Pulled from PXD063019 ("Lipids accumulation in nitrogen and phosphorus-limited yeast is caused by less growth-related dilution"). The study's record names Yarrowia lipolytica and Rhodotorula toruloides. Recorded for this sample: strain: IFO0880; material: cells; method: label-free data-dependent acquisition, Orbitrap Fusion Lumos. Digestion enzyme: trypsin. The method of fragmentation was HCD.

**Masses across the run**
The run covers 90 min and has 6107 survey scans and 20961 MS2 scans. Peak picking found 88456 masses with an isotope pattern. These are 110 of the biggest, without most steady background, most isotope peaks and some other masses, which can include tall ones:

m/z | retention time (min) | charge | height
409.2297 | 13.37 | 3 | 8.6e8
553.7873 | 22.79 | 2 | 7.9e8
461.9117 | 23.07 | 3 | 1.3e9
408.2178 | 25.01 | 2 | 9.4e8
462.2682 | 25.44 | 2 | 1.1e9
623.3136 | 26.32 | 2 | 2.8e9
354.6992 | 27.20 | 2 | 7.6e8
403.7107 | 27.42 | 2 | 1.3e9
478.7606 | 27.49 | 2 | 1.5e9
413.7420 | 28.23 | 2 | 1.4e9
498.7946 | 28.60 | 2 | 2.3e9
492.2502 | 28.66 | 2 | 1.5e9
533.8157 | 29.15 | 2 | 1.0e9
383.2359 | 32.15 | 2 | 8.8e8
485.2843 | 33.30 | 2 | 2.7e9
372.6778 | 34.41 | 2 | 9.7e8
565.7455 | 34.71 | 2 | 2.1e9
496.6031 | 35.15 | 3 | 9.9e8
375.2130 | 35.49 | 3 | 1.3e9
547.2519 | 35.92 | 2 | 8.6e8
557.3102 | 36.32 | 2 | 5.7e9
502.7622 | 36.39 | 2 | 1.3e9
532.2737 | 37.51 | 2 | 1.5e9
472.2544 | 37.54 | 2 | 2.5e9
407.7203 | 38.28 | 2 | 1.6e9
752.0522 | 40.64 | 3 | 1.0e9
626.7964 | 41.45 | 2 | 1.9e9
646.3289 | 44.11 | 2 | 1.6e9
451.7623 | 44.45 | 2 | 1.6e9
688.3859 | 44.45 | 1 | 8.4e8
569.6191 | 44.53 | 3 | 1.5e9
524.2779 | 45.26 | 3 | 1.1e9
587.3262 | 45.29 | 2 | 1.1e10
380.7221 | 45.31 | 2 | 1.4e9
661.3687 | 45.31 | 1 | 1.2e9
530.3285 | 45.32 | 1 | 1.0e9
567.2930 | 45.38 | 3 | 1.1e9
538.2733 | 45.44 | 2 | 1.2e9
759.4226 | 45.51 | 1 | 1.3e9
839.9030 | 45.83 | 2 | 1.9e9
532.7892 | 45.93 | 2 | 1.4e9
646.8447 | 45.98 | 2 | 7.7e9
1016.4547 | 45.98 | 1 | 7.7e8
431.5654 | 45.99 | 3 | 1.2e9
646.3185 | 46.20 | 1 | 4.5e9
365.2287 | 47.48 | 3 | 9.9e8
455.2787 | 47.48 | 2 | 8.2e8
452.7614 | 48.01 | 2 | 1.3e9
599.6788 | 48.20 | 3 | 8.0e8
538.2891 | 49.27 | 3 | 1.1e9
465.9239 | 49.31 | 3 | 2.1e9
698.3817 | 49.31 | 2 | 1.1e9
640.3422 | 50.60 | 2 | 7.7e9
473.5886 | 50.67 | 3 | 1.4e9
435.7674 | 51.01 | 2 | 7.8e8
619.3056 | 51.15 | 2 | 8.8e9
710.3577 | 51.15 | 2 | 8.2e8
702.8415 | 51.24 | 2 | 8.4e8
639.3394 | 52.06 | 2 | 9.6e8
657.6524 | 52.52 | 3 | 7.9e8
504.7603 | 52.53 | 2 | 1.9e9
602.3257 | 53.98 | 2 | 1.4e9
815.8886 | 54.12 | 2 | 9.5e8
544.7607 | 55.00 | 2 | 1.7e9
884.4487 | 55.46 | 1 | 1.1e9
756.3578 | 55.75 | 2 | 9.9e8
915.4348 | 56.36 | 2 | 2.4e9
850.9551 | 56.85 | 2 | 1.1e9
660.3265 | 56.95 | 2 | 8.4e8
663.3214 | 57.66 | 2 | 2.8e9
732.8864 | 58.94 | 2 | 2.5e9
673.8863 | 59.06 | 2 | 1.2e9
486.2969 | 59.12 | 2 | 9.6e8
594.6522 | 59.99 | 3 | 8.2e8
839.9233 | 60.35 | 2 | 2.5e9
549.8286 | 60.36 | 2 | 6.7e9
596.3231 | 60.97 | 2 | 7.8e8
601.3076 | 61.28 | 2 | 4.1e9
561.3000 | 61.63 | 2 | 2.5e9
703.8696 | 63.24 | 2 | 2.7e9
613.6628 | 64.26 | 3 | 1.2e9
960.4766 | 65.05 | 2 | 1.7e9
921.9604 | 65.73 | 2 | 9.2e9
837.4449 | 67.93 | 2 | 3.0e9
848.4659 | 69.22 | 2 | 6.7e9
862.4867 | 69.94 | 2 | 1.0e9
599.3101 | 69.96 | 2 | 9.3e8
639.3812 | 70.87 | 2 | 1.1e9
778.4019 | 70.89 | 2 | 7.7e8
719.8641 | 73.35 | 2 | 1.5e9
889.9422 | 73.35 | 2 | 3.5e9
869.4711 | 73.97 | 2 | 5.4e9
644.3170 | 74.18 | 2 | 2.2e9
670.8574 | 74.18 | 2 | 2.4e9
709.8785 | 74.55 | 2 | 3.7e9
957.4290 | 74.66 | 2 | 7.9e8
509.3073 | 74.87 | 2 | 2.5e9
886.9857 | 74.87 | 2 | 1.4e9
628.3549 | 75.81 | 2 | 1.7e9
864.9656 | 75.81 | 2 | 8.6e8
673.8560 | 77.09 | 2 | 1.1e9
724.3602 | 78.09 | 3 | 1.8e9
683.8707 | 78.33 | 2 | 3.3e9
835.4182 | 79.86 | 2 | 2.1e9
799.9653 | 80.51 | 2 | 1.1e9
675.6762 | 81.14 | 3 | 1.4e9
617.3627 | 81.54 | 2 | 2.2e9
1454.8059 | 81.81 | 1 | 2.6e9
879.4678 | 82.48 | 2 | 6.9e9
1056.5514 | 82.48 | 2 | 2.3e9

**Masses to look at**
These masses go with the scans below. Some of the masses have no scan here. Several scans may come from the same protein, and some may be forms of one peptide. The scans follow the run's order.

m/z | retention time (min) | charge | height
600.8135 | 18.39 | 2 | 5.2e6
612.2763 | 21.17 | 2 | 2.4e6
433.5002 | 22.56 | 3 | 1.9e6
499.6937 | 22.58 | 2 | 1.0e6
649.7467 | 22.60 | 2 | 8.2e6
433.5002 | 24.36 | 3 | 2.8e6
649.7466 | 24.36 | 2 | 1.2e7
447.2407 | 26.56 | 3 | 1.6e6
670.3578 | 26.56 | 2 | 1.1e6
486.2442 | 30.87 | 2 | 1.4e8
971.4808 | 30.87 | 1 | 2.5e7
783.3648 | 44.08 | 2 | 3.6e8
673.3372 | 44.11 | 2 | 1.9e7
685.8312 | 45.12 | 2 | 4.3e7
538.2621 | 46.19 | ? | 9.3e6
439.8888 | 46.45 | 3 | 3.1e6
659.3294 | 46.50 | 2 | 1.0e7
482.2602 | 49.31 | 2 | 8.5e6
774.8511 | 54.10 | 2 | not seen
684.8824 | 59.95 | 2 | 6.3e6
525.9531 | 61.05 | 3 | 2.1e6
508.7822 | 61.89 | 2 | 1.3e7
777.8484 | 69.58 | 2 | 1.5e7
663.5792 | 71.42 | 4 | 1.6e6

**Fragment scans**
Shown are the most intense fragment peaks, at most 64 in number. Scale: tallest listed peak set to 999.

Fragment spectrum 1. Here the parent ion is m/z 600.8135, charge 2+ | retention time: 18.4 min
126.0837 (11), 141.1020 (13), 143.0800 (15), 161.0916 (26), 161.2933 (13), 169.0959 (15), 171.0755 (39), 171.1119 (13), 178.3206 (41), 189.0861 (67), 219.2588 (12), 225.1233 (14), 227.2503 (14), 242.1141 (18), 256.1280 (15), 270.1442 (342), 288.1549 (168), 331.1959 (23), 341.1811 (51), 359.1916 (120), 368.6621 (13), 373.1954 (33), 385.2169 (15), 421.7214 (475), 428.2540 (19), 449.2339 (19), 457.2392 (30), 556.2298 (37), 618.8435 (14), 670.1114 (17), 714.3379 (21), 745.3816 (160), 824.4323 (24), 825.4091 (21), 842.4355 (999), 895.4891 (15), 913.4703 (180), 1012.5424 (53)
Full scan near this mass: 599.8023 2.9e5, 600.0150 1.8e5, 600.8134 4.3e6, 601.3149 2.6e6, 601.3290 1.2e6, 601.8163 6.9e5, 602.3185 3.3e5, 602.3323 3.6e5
Plausible peptides: {"STVAPPAQNTSK": 0.90}
Protein: leucine--tRNA ligase (FGENESH: predicted gene_12.68, A0A0K3CMW6)
Ions assigned: 141.10 = internal AP-CO; 161.09 = a2; 169.10 = internal AP; 171.08 = b2-H2O; 171.11 = internal VA; 189.09 = b2; 270.14 = b3-H2O; 288.15 = b3; 331.20 = a4; 341.18 = b4-H2O; 359.19 = b4; 373.20 = y7^2+; 421.72 = y8^2+; 449.23 = y4; 457.24 = y9^2+; 745.38 = y7; 825.41 = y8-NH3; 842.44 = y8; 913.47 = y9; 1012.54 = y10

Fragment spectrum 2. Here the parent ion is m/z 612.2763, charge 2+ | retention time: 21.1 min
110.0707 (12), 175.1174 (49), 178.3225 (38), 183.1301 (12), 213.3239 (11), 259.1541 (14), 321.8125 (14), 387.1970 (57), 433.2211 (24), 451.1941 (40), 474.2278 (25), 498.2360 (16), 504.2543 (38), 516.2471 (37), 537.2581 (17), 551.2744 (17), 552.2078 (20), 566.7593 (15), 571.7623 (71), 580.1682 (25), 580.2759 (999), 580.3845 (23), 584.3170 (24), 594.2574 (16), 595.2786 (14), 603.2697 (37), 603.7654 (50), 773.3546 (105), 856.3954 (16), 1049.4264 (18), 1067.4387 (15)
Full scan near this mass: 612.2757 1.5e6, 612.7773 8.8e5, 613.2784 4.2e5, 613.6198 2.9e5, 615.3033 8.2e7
Plausible peptides: {"RFEAPGDM[+15.9949]ER": 0.99}
Protein: BY PROTMAP: gi|342320542|gb|EGU12482.1| Parotid hormone [Rhodotorula glutinis ATCC 204091] (FGENESH: predicted gene_7.101, A0A0K3CH55)
Ions assigned: 175.12 = y1; 387.20 = y3-CH4SO; 433.22 = b3; 451.19 = y3; 504.25 = b4; 580.28 = precursor-CH4SO^2+; 603.27 = precursor-H2O^2+; 603.77 = precursor-NH3^2+; 773.35 = b7; 856.40 = b8-CH4SO; 1049.43 = b9; 1067.44 = y9

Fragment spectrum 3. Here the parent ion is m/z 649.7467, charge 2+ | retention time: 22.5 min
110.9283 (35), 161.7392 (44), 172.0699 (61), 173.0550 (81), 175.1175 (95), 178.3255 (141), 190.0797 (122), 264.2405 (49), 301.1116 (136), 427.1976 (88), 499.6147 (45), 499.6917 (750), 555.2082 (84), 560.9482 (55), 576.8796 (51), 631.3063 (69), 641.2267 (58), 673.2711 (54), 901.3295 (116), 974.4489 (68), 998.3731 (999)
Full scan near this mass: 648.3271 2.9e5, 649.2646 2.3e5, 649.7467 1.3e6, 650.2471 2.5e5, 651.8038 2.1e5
Plausible peptides: {"DGQPC[+125.0477]MDHDR": 0.99}
Protein: leucine--tRNA ligase (FGENESH: predicted gene_12.68, A0A0K3CMW6)
Ions assigned: 173.06 = b2; 175.12 = y1; 301.11 = b3; 427.20 = y3; 499.69 = y7^2+; 555.21 = y8-NH3^2+; 641.23 = precursor-NH3^2+; 673.27 = y5; 901.33 = y6; 998.37 = y7

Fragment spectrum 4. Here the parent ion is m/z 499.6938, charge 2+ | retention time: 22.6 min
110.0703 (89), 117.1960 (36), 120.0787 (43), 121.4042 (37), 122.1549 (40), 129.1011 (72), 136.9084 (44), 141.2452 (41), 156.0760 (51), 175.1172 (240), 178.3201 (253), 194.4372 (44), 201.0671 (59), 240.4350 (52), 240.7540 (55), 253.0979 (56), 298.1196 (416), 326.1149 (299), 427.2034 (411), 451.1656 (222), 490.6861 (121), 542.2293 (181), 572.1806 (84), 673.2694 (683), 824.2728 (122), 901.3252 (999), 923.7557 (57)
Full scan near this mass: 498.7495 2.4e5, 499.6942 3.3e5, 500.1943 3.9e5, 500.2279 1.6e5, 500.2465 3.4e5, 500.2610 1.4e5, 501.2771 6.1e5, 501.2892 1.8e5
Compared with scan 3, this peptide measures about 300.11 Da lighter. The two peak together, so the shorter may have broken off the longer in the ion source. The peaks in common include scan 3's y1, y3, y5 and y6.
Plausible peptides: {"PC[+125.0477]MDHDR": 0.99}
Protein: leucine--tRNA ligase (FGENESH: predicted gene_12.68, A0A0K3CMW6)
Ions assigned: 110.07 = imm H; 175.12 = y1; 298.12 = a2; 326.11 = b2; 427.20 = y3; 451.17 = y6^2+; 490.69 = precursor-H2O^2+; 542.23 = y4; 572.18 = b4; 673.27 = y5; 824.27 = b6; 901.33 = y6

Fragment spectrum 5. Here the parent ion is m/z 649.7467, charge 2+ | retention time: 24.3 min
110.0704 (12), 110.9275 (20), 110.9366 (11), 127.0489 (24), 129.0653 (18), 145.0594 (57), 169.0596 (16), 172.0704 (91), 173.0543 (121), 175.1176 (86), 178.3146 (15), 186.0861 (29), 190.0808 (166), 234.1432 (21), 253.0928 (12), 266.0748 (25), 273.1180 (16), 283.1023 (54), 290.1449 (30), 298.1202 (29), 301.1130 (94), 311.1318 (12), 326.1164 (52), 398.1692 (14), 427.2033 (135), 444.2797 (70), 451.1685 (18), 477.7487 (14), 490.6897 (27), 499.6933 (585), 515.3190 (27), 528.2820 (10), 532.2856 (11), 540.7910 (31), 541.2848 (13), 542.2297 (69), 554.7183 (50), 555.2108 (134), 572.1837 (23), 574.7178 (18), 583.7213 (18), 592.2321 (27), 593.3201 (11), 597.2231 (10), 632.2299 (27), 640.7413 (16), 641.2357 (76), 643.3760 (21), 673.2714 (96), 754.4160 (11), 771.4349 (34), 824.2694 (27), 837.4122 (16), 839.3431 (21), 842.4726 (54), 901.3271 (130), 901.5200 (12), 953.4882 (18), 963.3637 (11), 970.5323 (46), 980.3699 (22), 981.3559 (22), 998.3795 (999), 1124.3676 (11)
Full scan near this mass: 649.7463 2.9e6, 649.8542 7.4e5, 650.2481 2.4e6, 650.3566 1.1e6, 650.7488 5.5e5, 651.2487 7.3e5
The same precursor as scan 3, but 2 min later. The peaks in common include that scan's b2, b3, y1, y3, y5, y6, y7 and y7^2+.
Plausible peptides: {"DGQPC[+125.0477]MDHDR": 0.99}
Protein: leucine--tRNA ligase (FGENESH: predicted gene_12.68, A0A0K3CMW6)
Ions assigned: 110.07 = imm H; 145.06 = a2; 173.05 = b2; 175.12 = y1; 186.09 = internal GQ; 253.09 = internal DH; 273.12 = a3; 283.10 = b3-H2O; 290.14 = y2; 298.12 = internal PC[+125.0477]-CO; 301.11 = b3; 326.12 = internal PC[+125.0477]; 398.17 = b4; 427.20 = y3; 451.17 = y6^2+; 490.69 = y7-H2O^2+; 499.69 = y7^2+; 542.23 = y4; 554.72 = y8-H2O^2+; 555.21 = y8-NH3^2+; 572.18 = internal PC[+125.0477]MD; 583.72 = y9-NH3^2+; 592.23 = y9^2+; 640.74 = precursor-H2O^2+; 641.24 = precursor-NH3^2+; 673.27 = y5; 824.27 = internal PC[+125.0477]MDHD; 901.33 = y6; 980.37 = y7-H2O; 981.36 = y7-NH3; 998.38 = y7; 1124.37 = b9
Likely co-fragmented peptide: LSQQAQQAPLSK/2 at m/z 649.86, with 234.14 = y2; 444.28 = y4; 515.32 = y5; 643.38 = y6; 771.43 = y7; 842.47 = y8; 970.53 = y9

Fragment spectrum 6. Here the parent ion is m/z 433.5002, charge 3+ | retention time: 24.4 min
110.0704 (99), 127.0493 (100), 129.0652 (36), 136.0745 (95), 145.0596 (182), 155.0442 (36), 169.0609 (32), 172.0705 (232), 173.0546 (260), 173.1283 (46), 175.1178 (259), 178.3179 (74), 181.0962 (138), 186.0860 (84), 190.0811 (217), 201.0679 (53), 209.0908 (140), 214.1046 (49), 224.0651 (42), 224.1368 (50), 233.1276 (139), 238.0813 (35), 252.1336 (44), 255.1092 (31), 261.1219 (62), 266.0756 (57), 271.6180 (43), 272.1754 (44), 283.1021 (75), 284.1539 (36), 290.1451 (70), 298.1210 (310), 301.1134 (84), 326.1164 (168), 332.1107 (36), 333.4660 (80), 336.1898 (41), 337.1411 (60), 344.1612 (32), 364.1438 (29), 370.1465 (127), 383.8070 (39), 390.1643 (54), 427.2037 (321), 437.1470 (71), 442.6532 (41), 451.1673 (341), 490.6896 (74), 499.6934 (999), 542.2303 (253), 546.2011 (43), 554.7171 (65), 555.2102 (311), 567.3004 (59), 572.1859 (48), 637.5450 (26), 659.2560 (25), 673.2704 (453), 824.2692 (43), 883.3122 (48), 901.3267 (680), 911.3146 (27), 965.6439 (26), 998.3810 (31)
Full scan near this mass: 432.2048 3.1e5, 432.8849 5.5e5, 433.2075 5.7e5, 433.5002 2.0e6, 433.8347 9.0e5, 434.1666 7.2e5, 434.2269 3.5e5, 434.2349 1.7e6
The same neutral mass as scan 3, at another charge, but 2 min later. The peaks in common include scan 3's b2, b3, y1, y3, y5, y6, y7 and y7^2+.
Plausible peptides: {"DGQPC[+125.0477]MDHDR": 0.99}
Protein: leucine--tRNA ligase (FGENESH: predicted gene_12.68, A0A0K3CMW6)
Ions assigned: 110.07 = imm H; 145.06 = a2; 155.04 = b2-H2O; 173.05 = b2; 175.12 = y1; 186.09 = internal GQ; 214.10 = y3^2+; 271.62 = y4^2+; 283.10 = b3-H2O; 290.15 = y2; 298.12 = internal PC[+125.0477]-CO; 301.11 = b3; 326.12 = internal PC[+125.0477]; 333.47 = y7^3+; 337.14 = y5^2+; 427.20 = y3; 442.65 = y6-NH3^2+; 451.17 = y6^2+; 490.69 = y7-H2O^2+; 499.69 = y7^2+; 542.23 = y4; 554.72 = y8-H2O^2+; 555.21 = y8-NH3^2+; 572.19 = internal PC[+125.0477]MD; 673.27 = y5; 824.27 = internal PC[+125.0477]MDHD; 883.31 = y6-H2O; 901.33 = y6; 998.38 = y7

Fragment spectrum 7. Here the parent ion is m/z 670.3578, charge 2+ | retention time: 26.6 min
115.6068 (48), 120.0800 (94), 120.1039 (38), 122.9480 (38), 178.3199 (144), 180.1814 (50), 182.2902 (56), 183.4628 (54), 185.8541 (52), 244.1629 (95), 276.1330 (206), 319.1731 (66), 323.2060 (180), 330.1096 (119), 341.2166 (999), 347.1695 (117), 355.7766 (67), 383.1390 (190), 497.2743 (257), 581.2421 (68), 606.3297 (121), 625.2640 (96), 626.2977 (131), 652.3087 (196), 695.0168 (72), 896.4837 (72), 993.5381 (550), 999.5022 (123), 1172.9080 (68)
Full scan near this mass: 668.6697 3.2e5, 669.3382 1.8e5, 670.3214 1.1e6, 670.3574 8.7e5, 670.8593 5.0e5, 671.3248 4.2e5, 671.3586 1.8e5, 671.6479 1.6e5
Plausible peptides: {"GAFAPSSGRPAPPK": 0.90}
Protein: C3H1-type domain-containing protein (FGENESH: predicted gene_18.63, A0A0K3CW26)
Ions assigned: 120.08 = imm F; 244.16 = y2; 276.13 = b3; 319.17 = a4; 323.21 = y3-H2O; 341.22 = y3; 347.17 = b4; 497.27 = y10^2+; 606.33 = y12^2+; 896.48 = y9; 993.54 = y10; 999.50 = b11

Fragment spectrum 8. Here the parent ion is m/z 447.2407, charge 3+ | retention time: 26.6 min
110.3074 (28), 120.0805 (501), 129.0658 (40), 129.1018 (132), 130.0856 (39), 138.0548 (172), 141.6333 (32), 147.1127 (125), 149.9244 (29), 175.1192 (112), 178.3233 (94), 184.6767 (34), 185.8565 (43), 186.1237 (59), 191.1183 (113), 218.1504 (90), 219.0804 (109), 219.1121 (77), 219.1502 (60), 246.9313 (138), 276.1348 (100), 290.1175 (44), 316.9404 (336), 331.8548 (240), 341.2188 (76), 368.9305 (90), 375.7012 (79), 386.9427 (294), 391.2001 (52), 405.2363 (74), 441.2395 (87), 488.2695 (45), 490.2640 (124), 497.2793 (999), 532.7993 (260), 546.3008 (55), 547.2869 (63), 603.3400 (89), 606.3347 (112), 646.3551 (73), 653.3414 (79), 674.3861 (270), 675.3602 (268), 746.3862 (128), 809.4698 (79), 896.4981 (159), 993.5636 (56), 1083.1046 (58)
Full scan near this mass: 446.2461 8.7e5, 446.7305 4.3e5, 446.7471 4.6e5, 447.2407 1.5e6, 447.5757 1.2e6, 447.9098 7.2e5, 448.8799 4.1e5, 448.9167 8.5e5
The same neutral mass as scan 7, at another charge and at about the same time. The peaks in common include that scan's b3, y3, y9, y10^2+ and y12^2+.
Plausible peptides: {"GAFAPSSGRPAPPK": 0.99}
Protein: C3H1-type domain-containing protein (FGENESH: predicted gene_18.63, A0A0K3CW26)
Ions assigned: 120.08 = imm F; 129.07 = b2; 129.10 = y1-H2O; 130.09 = y1-NH3; 147.11 = y1; 191.12 = internal AF-CO; 219.11 = internal AF; 276.13 = b3; 341.22 = y3; 405.24 = y8^2+; 441.24 = precursor-H2O^3+; 488.27 = y10-H2O^2+; 497.28 = y10^2+; 532.80 = y11^2+; 606.33 = y12^2+; 809.47 = y8; 896.50 = y9; 993.56 = y10

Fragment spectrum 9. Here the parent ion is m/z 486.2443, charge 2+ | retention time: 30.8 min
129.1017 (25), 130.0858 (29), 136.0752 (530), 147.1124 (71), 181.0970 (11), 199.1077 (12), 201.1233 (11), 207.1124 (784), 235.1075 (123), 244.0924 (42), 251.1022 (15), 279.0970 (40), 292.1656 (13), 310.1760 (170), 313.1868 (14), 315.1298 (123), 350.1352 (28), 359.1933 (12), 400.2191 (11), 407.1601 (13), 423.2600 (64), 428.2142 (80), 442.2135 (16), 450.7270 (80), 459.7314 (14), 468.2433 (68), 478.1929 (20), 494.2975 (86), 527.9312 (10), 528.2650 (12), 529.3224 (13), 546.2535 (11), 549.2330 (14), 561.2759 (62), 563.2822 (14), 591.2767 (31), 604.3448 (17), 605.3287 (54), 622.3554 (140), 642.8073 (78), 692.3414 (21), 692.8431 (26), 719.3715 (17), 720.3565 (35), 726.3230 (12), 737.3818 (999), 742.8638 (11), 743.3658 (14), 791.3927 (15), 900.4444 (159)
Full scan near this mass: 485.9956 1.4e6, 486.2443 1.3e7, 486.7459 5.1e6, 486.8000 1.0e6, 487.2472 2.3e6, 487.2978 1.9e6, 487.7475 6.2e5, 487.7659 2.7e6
Plausible peptides: {"AYDQALYK": 0.99}
Protein: leucine--tRNA ligase (FGENESH: predicted gene_12.68, A0A0K3CMW6)
Ions assigned: 129.10 = y1-H2O; 130.09 = y1-NH3; 136.08 = imm Y; 147.11 = y1; 207.11 = a2; 235.11 = b2; 244.09 = internal DQ; 251.10 = internal YD-CO; 279.10 = internal YD; 292.17 = y2-H2O; 310.18 = y2; 313.19 = internal QAL; 315.13 = internal DQA; 350.14 = b3; 423.26 = y3; 428.21 = internal DQAL; 442.21 = y7-NH3^2+; 450.73 = y7^2+; 478.19 = b4; 494.30 = y4; 549.23 = b5; 605.33 = y5-NH3; 622.36 = y5; 719.37 = y6-H2O; 720.36 = y6-NH3; 737.38 = y6; 900.44 = y7

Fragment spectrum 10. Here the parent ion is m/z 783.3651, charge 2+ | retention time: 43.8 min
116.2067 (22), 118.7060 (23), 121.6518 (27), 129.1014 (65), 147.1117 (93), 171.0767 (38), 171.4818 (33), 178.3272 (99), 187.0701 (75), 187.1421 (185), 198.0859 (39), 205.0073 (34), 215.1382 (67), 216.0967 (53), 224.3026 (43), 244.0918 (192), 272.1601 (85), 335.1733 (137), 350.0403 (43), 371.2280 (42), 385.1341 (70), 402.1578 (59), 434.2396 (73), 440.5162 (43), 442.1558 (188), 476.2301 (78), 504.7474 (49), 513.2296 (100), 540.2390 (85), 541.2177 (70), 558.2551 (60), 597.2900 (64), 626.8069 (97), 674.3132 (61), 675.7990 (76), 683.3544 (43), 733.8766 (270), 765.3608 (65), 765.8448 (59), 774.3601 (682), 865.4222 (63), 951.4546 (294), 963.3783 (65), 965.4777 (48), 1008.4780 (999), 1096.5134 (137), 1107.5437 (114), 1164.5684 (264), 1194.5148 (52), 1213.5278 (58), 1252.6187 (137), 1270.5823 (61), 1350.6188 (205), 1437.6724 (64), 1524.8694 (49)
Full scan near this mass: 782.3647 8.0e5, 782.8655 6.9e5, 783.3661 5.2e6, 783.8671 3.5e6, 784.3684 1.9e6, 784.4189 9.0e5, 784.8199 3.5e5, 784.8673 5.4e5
Plausible peptides: {"QSGEGVGPQEYVGMK": 0.99}
Protein: leucine--tRNA ligase (FGENESH: predicted gene_12.68, A0A0K3CMW6)
Ions assigned: 129.10 = y1-H2O; 147.11 = y1; 187.07 = internal GE; 198.09 = b2-H2O; 216.10 = b2; 244.09 = internal GEG; 335.17 = y3; 385.13 = b4-NH3; 402.16 = b4; 434.24 = y4; 442.16 = b5-NH3; 476.23 = y8^2+; 504.75 = y9^2+; 540.24 = b6-H2O; 541.22 = b6-NH3; 558.26 = b6; 674.31 = internal PQEYVG; 774.36 = precursor-H2O^2+; 951.45 = y8; 1008.48 = y9; 1107.54 = y10; 1164.57 = y11; 1213.53 = b12-H2O; 1270.58 = b13-H2O; 1350.62 = y13; 1437.67 = y14

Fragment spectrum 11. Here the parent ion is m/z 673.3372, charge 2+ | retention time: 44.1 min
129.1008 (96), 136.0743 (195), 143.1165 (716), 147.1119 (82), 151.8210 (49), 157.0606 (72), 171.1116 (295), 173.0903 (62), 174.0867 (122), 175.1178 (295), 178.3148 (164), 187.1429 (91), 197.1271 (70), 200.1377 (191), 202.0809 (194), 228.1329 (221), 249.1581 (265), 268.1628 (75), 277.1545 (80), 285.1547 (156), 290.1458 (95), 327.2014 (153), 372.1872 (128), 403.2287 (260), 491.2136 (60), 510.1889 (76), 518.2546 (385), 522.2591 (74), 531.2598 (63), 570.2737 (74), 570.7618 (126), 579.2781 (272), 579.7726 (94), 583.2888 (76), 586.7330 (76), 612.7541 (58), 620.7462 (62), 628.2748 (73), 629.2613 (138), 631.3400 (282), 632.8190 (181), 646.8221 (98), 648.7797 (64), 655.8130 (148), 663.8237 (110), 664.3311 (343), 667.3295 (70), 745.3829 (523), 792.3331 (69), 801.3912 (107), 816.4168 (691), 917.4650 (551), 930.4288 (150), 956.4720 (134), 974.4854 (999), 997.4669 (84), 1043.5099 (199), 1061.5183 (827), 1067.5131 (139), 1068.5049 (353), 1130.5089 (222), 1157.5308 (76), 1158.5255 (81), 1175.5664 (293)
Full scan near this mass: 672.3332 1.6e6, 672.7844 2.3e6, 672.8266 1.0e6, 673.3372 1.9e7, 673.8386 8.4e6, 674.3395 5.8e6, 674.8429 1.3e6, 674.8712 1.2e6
Plausible peptides: {"GLNSGTANIDLDR": 0.99}
Protein: BY PROTMAP: gi|342320542|gb|EGU12482.1| Parotid hormone [Rhodotorula glutinis ATCC 204091] (FGENESH: predicted gene_7.101, A0A0K3CH55)
Ions assigned: 143.12 = a2; 171.11 = b2; 173.09 = internal TA; 174.09 = internal NS-CO; 175.12 = y1; 200.14 = internal LN-CO; 202.08 = internal NS; 228.13 = internal LN; 285.15 = b3; 290.15 = y2; 372.19 = b4; 403.23 = y3; 518.25 = y4; 522.26 = y10-H2O^2+; 531.26 = y10^2+; 579.28 = y11-H2O^2+; 579.77 = y11-NH3^2+; 583.29 = b7-H2O; 631.34 = y5; 664.33 = precursor-H2O^2+; 745.38 = y6; 816.42 = y7; 917.47 = y8; 956.47 = y9-H2O; 974.49 = y9; 1043.51 = y10-H2O; 1061.52 = y10; 1158.53 = y11-NH3; 1175.57 = y11

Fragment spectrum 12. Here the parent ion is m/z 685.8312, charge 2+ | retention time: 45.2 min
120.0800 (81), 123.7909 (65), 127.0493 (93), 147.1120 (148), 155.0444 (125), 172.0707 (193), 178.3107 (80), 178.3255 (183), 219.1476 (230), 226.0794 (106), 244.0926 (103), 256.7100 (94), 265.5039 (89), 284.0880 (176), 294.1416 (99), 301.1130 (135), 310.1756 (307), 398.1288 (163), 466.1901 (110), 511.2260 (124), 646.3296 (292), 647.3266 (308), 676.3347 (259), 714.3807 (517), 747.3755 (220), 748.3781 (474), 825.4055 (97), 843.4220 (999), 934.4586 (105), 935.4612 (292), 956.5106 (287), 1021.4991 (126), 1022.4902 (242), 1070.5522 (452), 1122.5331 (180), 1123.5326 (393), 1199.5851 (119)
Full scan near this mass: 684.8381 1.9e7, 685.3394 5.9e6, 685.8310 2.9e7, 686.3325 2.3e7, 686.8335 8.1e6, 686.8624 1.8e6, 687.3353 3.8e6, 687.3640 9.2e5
Plausible peptides: {"GNENIEYQIYK": 0.99}
Protein: RHTO0S06e01002g1_1 (RHTO0S_06e01002g, A0A061B2W1)
Ions assigned: 147.11 = y1; 155.04 = b2-NH3; 172.07 = b2; 226.08 = internal NE-H2O; 244.09 = internal NE; 284.09 = b3-NH3; 301.11 = b3; 310.18 = y2; 398.13 = b4-NH3; 714.38 = y5; 825.41 = y6-H2O; 843.42 = y6; 956.51 = y7; 1070.55 = y8; 1199.59 = y9

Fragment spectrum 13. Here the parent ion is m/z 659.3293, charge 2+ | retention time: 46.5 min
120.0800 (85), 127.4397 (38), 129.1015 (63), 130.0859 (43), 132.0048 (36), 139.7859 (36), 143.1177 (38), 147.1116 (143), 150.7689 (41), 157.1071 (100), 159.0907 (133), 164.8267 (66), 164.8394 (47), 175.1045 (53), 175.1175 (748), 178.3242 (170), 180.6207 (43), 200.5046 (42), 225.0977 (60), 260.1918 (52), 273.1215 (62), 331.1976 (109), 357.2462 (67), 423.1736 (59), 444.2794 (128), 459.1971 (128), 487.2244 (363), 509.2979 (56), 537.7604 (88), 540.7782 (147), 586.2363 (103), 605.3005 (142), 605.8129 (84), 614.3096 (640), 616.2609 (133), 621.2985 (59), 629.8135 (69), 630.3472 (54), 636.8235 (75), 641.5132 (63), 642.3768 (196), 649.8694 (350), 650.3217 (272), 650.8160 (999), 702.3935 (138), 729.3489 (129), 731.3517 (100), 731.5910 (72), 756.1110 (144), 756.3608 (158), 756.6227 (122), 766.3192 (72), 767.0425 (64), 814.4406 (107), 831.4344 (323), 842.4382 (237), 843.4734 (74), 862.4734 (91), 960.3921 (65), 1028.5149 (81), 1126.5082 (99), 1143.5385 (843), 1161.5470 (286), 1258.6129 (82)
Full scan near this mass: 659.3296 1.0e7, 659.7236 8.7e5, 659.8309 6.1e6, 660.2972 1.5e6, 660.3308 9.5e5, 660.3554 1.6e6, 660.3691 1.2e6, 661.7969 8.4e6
Plausible peptides: {"RGASDELIWDR": 0.99}
Protein: leucine--tRNA ligase (FGENESH: predicted gene_12.68, A0A0K3CMW6)
Ions assigned: 157.11 = y1-H2O; 159.09 = imm W; 175.12 = y1; 273.12 = y2-NH3; 459.20 = y3-NH3; 487.22 = b5; 616.26 = b6; 650.32 = precursor-H2O^2+; 650.82 = precursor-NH3^2+; 702.39 = y5; 729.35 = b7; 814.44 = a8; 831.43 = y6; 842.44 = b8; 1028.51 = b9; 1126.51 = b10-NH3; 1143.54 = b10; 1161.55 = y10

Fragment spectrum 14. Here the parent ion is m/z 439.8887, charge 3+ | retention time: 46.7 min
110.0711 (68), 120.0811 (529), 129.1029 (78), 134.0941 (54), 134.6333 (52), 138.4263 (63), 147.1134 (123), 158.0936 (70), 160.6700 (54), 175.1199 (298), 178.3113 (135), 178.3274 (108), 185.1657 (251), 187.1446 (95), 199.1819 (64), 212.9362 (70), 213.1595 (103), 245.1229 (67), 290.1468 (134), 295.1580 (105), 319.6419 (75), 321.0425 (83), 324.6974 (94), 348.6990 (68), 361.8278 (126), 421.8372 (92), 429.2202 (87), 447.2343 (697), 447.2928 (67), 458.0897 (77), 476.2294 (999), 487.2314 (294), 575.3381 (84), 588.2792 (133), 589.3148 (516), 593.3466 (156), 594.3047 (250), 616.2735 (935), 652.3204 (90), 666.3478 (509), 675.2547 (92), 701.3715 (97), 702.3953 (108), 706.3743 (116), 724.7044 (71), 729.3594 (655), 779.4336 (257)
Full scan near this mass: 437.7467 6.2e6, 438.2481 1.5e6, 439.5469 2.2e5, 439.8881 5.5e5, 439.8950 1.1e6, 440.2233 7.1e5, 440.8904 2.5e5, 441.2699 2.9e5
Same neutral mass as scan 13, at another charge and at about the same time. Shared peaks include that scan's b5, b6, b7, y1 and y5.
Plausible peptides: {"RGASDELIWDR": 0.99}
Protein: leucine--tRNA ligase (FGENESH: predicted gene_12.68, A0A0K3CMW6)
Ions assigned: 158.09 = y1-NH3; 175.12 = y1; 290.15 = y2; 295.16 = y4^2+; 476.23 = y3; 487.23 = b5; 588.28 = a6; 589.31 = y4; 616.27 = b6; 702.40 = y5; 729.36 = b7

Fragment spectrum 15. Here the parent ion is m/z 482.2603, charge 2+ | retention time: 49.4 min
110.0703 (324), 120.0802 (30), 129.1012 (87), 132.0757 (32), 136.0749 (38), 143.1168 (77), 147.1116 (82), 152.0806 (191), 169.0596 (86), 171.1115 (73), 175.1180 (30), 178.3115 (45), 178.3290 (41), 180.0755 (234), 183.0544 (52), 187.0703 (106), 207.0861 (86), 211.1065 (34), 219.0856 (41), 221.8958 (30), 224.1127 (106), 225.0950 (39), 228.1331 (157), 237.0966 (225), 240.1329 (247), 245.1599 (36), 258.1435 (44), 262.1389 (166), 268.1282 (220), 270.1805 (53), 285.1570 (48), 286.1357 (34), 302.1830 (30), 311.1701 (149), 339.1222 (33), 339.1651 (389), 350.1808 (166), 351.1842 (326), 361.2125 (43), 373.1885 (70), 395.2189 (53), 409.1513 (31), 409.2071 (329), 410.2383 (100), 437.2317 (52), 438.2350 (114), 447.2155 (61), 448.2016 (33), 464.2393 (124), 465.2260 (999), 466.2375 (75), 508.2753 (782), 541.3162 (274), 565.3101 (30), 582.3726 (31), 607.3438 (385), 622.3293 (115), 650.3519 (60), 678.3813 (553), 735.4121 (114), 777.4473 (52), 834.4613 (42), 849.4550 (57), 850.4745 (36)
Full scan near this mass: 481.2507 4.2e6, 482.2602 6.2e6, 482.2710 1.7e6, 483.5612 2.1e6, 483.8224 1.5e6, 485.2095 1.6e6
Plausible peptides: {"EGVAVVFDK": 0.99}
Protein: alcohol dehydrogenase (RHTO0S_07e09186g, A0A061AZU4)
Ions assigned: 120.08 = imm F; 129.10 = y1-H2O; 147.11 = y1; 169.06 = b2-H2O; 187.07 = b2; 228.13 = internal GVA; 258.14 = a3; 262.14 = y2; 268.13 = b3-H2O; 270.18 = internal VAV; 286.14 = b3; 339.17 = b4-H2O; 409.21 = y3; 438.24 = b5-H2O; 508.28 = y4; 607.34 = y5; 678.38 = y6; 777.45 = y7; 834.46 = y8

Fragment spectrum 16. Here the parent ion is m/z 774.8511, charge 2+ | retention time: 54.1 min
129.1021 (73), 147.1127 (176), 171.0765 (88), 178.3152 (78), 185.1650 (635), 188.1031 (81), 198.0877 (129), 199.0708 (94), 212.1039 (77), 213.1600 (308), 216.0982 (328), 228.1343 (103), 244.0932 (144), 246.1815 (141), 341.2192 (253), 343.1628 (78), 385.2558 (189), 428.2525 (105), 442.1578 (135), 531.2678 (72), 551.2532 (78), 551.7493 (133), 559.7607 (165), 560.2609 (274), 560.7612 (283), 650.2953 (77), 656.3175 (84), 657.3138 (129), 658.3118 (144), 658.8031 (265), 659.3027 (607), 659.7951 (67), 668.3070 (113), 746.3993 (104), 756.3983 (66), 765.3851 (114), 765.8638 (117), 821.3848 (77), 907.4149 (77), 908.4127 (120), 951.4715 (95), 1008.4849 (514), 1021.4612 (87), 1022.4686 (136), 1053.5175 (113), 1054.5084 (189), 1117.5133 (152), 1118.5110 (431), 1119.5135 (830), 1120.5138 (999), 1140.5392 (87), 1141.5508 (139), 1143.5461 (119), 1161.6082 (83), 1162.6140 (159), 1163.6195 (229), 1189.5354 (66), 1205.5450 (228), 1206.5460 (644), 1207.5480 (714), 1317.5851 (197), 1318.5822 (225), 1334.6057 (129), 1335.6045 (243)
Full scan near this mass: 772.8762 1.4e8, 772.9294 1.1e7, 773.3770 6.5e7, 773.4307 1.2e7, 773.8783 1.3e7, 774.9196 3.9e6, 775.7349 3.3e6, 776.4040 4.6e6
Against scan 10, the neutral mass is about 17.03 Da lighter. The peaks in common include that scan's y1, y8 and y9. Shifted by that mass: that scan's b2 to 199.07.
Plausible peptides: {"[-17.0265]-QSGEGVGPQEYVGMK": 0.90}
Protein: leucine--tRNA ligase (FGENESH: predicted gene_12.68, A0A0K3CMW6)
Ions assigned: 129.10 = y1-H2O; 147.11 = y1; 171.08 = a2; 199.07 = b2; 442.16 = b5; 951.47 = y8; 1008.48 = y9

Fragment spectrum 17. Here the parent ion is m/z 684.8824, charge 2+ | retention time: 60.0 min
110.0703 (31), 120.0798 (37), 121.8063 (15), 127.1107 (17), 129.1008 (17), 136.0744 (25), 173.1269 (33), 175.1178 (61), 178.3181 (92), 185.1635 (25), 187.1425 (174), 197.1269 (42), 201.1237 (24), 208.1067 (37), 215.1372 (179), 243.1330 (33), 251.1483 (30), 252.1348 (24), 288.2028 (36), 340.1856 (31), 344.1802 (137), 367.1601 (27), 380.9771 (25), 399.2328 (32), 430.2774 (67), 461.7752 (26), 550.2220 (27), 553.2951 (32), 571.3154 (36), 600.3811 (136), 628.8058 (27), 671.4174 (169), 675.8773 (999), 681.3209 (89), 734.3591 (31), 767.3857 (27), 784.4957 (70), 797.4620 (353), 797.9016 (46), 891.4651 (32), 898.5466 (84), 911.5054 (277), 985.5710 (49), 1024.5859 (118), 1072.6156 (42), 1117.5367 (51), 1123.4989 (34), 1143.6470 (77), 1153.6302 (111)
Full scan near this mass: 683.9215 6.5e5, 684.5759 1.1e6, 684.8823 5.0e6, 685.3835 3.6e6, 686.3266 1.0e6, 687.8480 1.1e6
Plausible peptides: {"QPASSNLAGLAALR": 0.99}
Protein: AN1-type domain-containing protein (FGENESH: predicted gene_14.153, A0A0K3CPX3)
Ions assigned: 175.12 = y1; 208.11 = b2-H2O; 288.20 = y2; 367.16 = b4-NH3; 430.28 = y4; 600.38 = y6; 671.42 = y7; 675.88 = precursor-H2O^2+; 681.32 = b7-NH3; 784.50 = y8; 898.55 = y9; 985.57 = y10; 1072.62 = y11; 1143.65 = y12
Likely co-fragmented peptide: TLEINPNNAIIR/2 at m/z 684.38, with 215.14 = b2; 344.18 = b3; 797.46 = y7; 911.51 = y8; 1024.59 = y9; 1153.63 = y10

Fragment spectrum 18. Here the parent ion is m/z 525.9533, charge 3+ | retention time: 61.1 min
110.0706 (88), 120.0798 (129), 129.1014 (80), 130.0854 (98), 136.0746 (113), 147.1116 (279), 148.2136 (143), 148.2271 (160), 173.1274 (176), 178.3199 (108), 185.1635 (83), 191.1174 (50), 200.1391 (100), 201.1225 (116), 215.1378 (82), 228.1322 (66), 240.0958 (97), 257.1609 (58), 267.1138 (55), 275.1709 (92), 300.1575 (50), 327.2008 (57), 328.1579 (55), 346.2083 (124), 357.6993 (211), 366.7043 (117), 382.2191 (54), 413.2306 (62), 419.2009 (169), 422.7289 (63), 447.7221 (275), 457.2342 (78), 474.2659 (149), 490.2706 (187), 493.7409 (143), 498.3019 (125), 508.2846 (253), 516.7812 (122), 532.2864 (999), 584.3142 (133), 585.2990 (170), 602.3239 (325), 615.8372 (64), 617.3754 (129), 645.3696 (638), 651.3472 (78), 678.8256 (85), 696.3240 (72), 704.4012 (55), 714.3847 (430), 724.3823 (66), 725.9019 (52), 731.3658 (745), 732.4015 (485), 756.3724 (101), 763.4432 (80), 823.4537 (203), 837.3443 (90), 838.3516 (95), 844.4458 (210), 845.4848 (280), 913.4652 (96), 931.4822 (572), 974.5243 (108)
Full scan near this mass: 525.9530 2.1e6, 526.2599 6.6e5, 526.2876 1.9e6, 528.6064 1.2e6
Plausible peptides: {"RDFLISLEQQAQK": 0.99}
Protein: leucine--tRNA ligase (FGENESH: predicted gene_12.68, A0A0K3CMW6)
Ions assigned: 120.08 = imm F; 129.10 = y1-H2O; 130.09 = y1-NH3; 147.11 = y1; 173.13 = internal IS-CO; 201.12 = internal IS; 257.16 = y2-H2O; 275.17 = y2; 328.16 = internal QQA; 346.21 = y3; 357.70 = b6-H2O^2+; 366.70 = b6^2+; 419.20 = b3; 422.73 = y7^2+; 457.23 = y4-NH3; 474.27 = y4; 532.29 = b4; 585.30 = y5-NH3; 602.32 = y5; 617.38 = a5; 645.37 = b5; 651.35 = b11^2+; 714.38 = b6-H2O; 731.37 = y6; 732.40 = b6; 844.45 = y7; 845.48 = b7; 913.47 = y8-H2O; 931.48 = y8; 974.52 = b8

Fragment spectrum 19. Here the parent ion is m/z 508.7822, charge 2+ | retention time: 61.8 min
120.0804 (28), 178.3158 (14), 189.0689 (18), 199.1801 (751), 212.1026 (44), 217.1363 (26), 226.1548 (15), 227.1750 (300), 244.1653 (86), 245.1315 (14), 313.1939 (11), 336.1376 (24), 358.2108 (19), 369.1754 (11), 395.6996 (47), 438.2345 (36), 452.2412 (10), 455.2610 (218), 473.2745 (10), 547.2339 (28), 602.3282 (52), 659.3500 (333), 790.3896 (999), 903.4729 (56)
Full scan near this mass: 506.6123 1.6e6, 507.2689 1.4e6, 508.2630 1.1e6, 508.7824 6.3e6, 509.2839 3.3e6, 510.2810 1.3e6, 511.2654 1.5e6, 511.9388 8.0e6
Plausible peptides: {"LIMGFPNPK": 0.99}
Protein: Transcriptional regulator Medusa (Rt10032_c21g6534, A0A511KQ76)
Ions assigned: 120.08 = imm F; 189.07 = internal MG; 199.18 = a2; 212.10 = internal PN; 217.14 = internal IM-CO; 226.15 = y2-H2O; 227.18 = b2; 244.17 = y2; 245.13 = internal IM; 336.14 = internal MGF; 395.70 = y7^2+; 438.23 = y4-NH3; 452.24 = y8^2+; 455.26 = y4; 602.33 = y5; 790.39 = y7; 903.47 = y8

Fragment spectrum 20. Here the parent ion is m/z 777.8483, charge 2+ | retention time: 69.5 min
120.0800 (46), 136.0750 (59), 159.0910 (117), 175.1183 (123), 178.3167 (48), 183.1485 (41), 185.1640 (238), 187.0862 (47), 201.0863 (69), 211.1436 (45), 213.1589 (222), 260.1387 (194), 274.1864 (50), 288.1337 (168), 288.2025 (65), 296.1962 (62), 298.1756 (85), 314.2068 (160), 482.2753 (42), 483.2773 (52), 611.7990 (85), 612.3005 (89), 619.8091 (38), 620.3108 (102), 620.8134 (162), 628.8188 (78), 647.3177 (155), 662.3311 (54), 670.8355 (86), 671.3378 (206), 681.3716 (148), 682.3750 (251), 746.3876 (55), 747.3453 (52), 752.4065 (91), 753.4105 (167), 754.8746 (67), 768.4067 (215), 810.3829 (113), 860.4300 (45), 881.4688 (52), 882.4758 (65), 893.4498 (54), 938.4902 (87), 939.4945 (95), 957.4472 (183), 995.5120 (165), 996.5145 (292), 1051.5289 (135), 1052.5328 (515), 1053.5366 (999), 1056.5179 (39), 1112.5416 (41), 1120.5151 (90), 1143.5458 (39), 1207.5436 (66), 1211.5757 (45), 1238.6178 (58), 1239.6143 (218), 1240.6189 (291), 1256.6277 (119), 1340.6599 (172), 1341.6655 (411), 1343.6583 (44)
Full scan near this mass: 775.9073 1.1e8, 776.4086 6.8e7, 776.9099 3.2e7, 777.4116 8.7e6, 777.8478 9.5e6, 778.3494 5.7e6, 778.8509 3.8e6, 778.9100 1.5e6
Plausible peptides: {"AEFSYFYPM[+15.9949]DIR": 0.90}
Protein: leucine--tRNA ligase (FGENESH: predicted gene_12.68, A0A0K3CMW6)
Ions assigned: 120.08 = imm F; 136.08 = imm Y; 175.12 = y1; 201.09 = b2; 288.20 = y2; 647.32 = y5; 810.38 = y6; 893.45 = y7-CH4SO; 957.45 = y7; 1056.52 = y8-CH4SO; 1120.52 = y8; 1143.55 = y9-CH4SO; 1207.54 = y9

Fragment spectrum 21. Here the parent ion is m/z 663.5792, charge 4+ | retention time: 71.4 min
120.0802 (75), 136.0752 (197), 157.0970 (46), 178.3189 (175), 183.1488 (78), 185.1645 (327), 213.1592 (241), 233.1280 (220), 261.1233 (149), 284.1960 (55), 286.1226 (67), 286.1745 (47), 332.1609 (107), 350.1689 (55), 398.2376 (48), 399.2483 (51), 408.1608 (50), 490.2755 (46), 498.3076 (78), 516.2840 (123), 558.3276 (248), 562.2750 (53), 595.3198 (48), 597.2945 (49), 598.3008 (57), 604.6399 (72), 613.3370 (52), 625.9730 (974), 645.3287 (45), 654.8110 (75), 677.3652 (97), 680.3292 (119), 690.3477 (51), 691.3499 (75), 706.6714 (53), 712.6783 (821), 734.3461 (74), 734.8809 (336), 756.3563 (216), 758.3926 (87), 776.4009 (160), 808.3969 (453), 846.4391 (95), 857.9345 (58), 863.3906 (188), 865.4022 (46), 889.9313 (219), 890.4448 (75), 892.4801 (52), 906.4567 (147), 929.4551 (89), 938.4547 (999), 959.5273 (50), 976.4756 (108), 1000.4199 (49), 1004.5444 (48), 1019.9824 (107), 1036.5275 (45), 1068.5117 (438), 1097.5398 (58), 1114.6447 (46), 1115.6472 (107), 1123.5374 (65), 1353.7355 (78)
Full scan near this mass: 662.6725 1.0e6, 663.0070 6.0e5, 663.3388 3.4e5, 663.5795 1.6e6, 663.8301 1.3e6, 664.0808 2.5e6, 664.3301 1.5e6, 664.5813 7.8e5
Plausible peptides: {"VLATMPYPYM[+15.9949]N[+0.9840]GSLHLGHGFTISK": 0.98}
Protein: leucine--tRNA ligase (FGENESH: predicted gene_12.68, A0A0K3CMW6)
Ions assigned: 120.08 = imm F; 136.08 = imm Y; 185.16 = a2; 213.16 = b2; 233.13 = internal PY-CO; 261.12 = internal PY; 284.20 = b3; 286.17 = internal LAT; 408.16 = internal PYM[+15.9949]; 516.28 = b5; 595.32 = b6-H2O; 613.34 = b6; 625.97 = y17^3+; 677.37 = y13^2+; 680.33 = y18^3+; 712.68 = y19^3+; 734.88 = y14^2+; 756.36 = y20^3+; 758.39 = b7-H2O; 776.40 = b7; 808.40 = y15^2+; 846.44 = y8; 857.93 = y16-CH4SO^2+; 889.93 = y16^2+; 906.46 = y17-CH4SO^2+; 929.46 = y17-H2O^2+; 938.45 = y17^2+; 959.53 = y9; 1019.98 = y18^2+; 1068.51 = y19^2+; 1353.74 = y13

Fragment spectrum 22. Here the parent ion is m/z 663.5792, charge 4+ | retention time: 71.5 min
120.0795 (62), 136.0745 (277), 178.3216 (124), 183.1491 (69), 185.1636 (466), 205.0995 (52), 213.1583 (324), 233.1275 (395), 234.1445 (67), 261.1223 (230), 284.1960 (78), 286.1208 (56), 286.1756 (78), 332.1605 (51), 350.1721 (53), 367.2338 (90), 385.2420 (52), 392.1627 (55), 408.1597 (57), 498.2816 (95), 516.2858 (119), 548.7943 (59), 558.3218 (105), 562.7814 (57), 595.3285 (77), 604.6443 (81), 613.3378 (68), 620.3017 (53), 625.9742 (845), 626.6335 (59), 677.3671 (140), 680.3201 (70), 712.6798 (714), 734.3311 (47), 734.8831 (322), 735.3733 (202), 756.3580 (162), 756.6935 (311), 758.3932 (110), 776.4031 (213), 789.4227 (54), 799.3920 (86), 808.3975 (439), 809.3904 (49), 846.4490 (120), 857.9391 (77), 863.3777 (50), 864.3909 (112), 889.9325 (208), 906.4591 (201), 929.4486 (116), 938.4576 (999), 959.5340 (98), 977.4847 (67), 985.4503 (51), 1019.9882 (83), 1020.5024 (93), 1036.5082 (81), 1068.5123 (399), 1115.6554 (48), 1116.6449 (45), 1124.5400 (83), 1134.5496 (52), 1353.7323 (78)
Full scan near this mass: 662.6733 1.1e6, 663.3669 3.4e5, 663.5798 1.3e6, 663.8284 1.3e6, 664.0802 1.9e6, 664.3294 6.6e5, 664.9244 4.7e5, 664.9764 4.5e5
The same precursor as scan 21 and at about the same time. Shared peaks include scan 21's y16^2+, y17^2+, y17^3+, y18^2+, y18^3+, y19^2+, y19^3+ and y20^3+.
Plausible peptides: {"VLATMPYPYM[+15.9949]N[+0.9840]GSLHLGHGFTISK": 0.99}
Protein: leucine--tRNA ligase (FGENESH: predicted gene_12.68, A0A0K3CMW6)
Ions assigned: 120.08 = imm F; 136.07 = imm Y; 185.16 = a2; 213.16 = b2; 233.13 = internal PY-CO; 234.14 = y2; 261.12 = internal PY; 284.20 = b3; 286.18 = internal LAT; 367.23 = b4-H2O; 385.24 = b4; 392.16 = internal MPY; 408.16 = internal PYM[+15.9949]; 498.28 = b5-H2O; 516.29 = b5; 548.79 = y10^2+; 595.33 = b6-H2O; 613.34 = b6; 625.97 = y17^3+; 677.37 = y13^2+; 680.32 = y18^3+; 712.68 = y19^3+; 734.88 = y14^2+; 756.36 = y20^3+; 756.69 = y20^3+ isotope; 758.39 = b7-H2O; 776.40 = b7; 789.42 = y7; 799.39 = y15-H2O^2+; 808.40 = y15^2+; 846.45 = y8; 889.93 = y16^2+; 906.46 = y17-CH4SO^2+; 929.45 = y17-H2O^2+; 938.46 = y17^2+; 959.53 = y9; 1019.99 = y18^2+; 1036.51 = b9; 1068.51 = y19^2+; 1353.73 = y13

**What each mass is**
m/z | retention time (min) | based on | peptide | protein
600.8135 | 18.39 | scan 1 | STVAPPAQNTSK | leucine--tRNA ligase (A0A0K3CMW6)
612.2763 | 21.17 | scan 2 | RFEAPGDM[+15.9949]ER | BY PROTMAP: gi|342320542|gb|EGU12482.1| Parotid hormone [Rhodotorula glutinis ATCC 204091] (A0A0K3CH55)
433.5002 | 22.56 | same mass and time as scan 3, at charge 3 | DGQPC[+125.0477]MDHDR | leucine--tRNA ligase (A0A0K3CMW6)
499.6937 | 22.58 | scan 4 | PC[+125.0477]MDHDR | leucine--tRNA ligase (A0A0K3CMW6)
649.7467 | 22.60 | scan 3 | DGQPC[+125.0477]MDHDR | leucine--tRNA ligase (A0A0K3CMW6)
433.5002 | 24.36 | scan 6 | DGQPC[+125.0477]MDHDR | leucine--tRNA ligase (A0A0K3CMW6)
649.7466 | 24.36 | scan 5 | DGQPC[+125.0477]MDHDR | leucine--tRNA ligase (A0A0K3CMW6)
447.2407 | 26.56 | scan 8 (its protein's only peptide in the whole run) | GAFAPSSGRPAPPK | C3H1-type domain-containing protein (A0A0K3CW26) (rests on one peptide)
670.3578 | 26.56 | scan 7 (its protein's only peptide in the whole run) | GAFAPSSGRPAPPK | C3H1-type domain-containing protein (A0A0K3CW26) (rests on one peptide)
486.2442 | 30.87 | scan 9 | AYDQALYK | leucine--tRNA ligase (A0A0K3CMW6)
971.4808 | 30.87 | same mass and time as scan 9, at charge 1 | AYDQALYK | leucine--tRNA ligase (A0A0K3CMW6)
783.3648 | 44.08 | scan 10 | QSGEGVGPQEYVGMK | leucine--tRNA ligase (A0A0K3CMW6)
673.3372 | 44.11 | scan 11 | GLNSGTANIDLDR | BY PROTMAP: gi|342320542|gb|EGU12482.1| Parotid hormone [Rhodotorula glutinis ATCC 204091] (A0A0K3CH55)
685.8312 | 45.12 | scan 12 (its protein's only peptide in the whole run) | GNENIEYQIYK | RHTO0S06e01002g1_1 (A0A061B2W1) (rests on one peptide)
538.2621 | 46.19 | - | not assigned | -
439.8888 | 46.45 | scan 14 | RGASDELIWDR | leucine--tRNA ligase (A0A0K3CMW6)
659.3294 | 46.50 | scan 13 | RGASDELIWDR | leucine--tRNA ligase (A0A0K3CMW6)
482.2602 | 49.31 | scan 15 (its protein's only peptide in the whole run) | EGVAVVFDK | alcohol dehydrogenase (A0A061AZU4) (rests on one peptide)
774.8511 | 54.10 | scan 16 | [-17.0265]-QSGEGVGPQEYVGMK | leucine--tRNA ligase (A0A0K3CMW6)
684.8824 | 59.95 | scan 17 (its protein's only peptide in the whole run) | QPASSNLAGLAALR | AN1-type domain-containing protein (A0A0K3CPX3) (rests on one peptide)
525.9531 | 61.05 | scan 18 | RDFLISLEQQAQK | leucine--tRNA ligase (A0A0K3CMW6)
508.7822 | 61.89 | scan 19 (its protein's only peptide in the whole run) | LIMGFPNPK | Transcriptional regulator Medusa (A0A511KQ76) (rests on one peptide)
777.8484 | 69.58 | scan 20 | AEFSYFYPM[+15.9949]DIR | leucine--tRNA ligase (A0A0K3CMW6)
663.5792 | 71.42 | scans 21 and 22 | VLATMPYPYM[+15.9949]N[+0.9840]GSLHLGHGFTISK | leucine--tRNA ligase (A0A0K3CMW6)

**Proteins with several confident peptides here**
- Scans 1, 3, 4, 5, 6, 9, 10, 13, 14, 16, 18, 20, 21 and 22: 9 peptides of leucine--tRNA ligase (FGENESH: predicted gene_12.68, A0A0K3CMW6). These scans cover residues 14-38, 78-101, 286-310, 707-718, 831-841 and 857-864 of its 1120 residues.
- Scans 2 and 11: 2 peptides of BY PROTMAP: gi|342320542|gb|EGU12482.1| Parotid hormone [Rhodotorula glutinis ATCC 204091] (FGENESH: predicted gene_7.101, A0A0K3CH55). These scans cover residues 299-308 and 1295-1307 of its 1363 residues.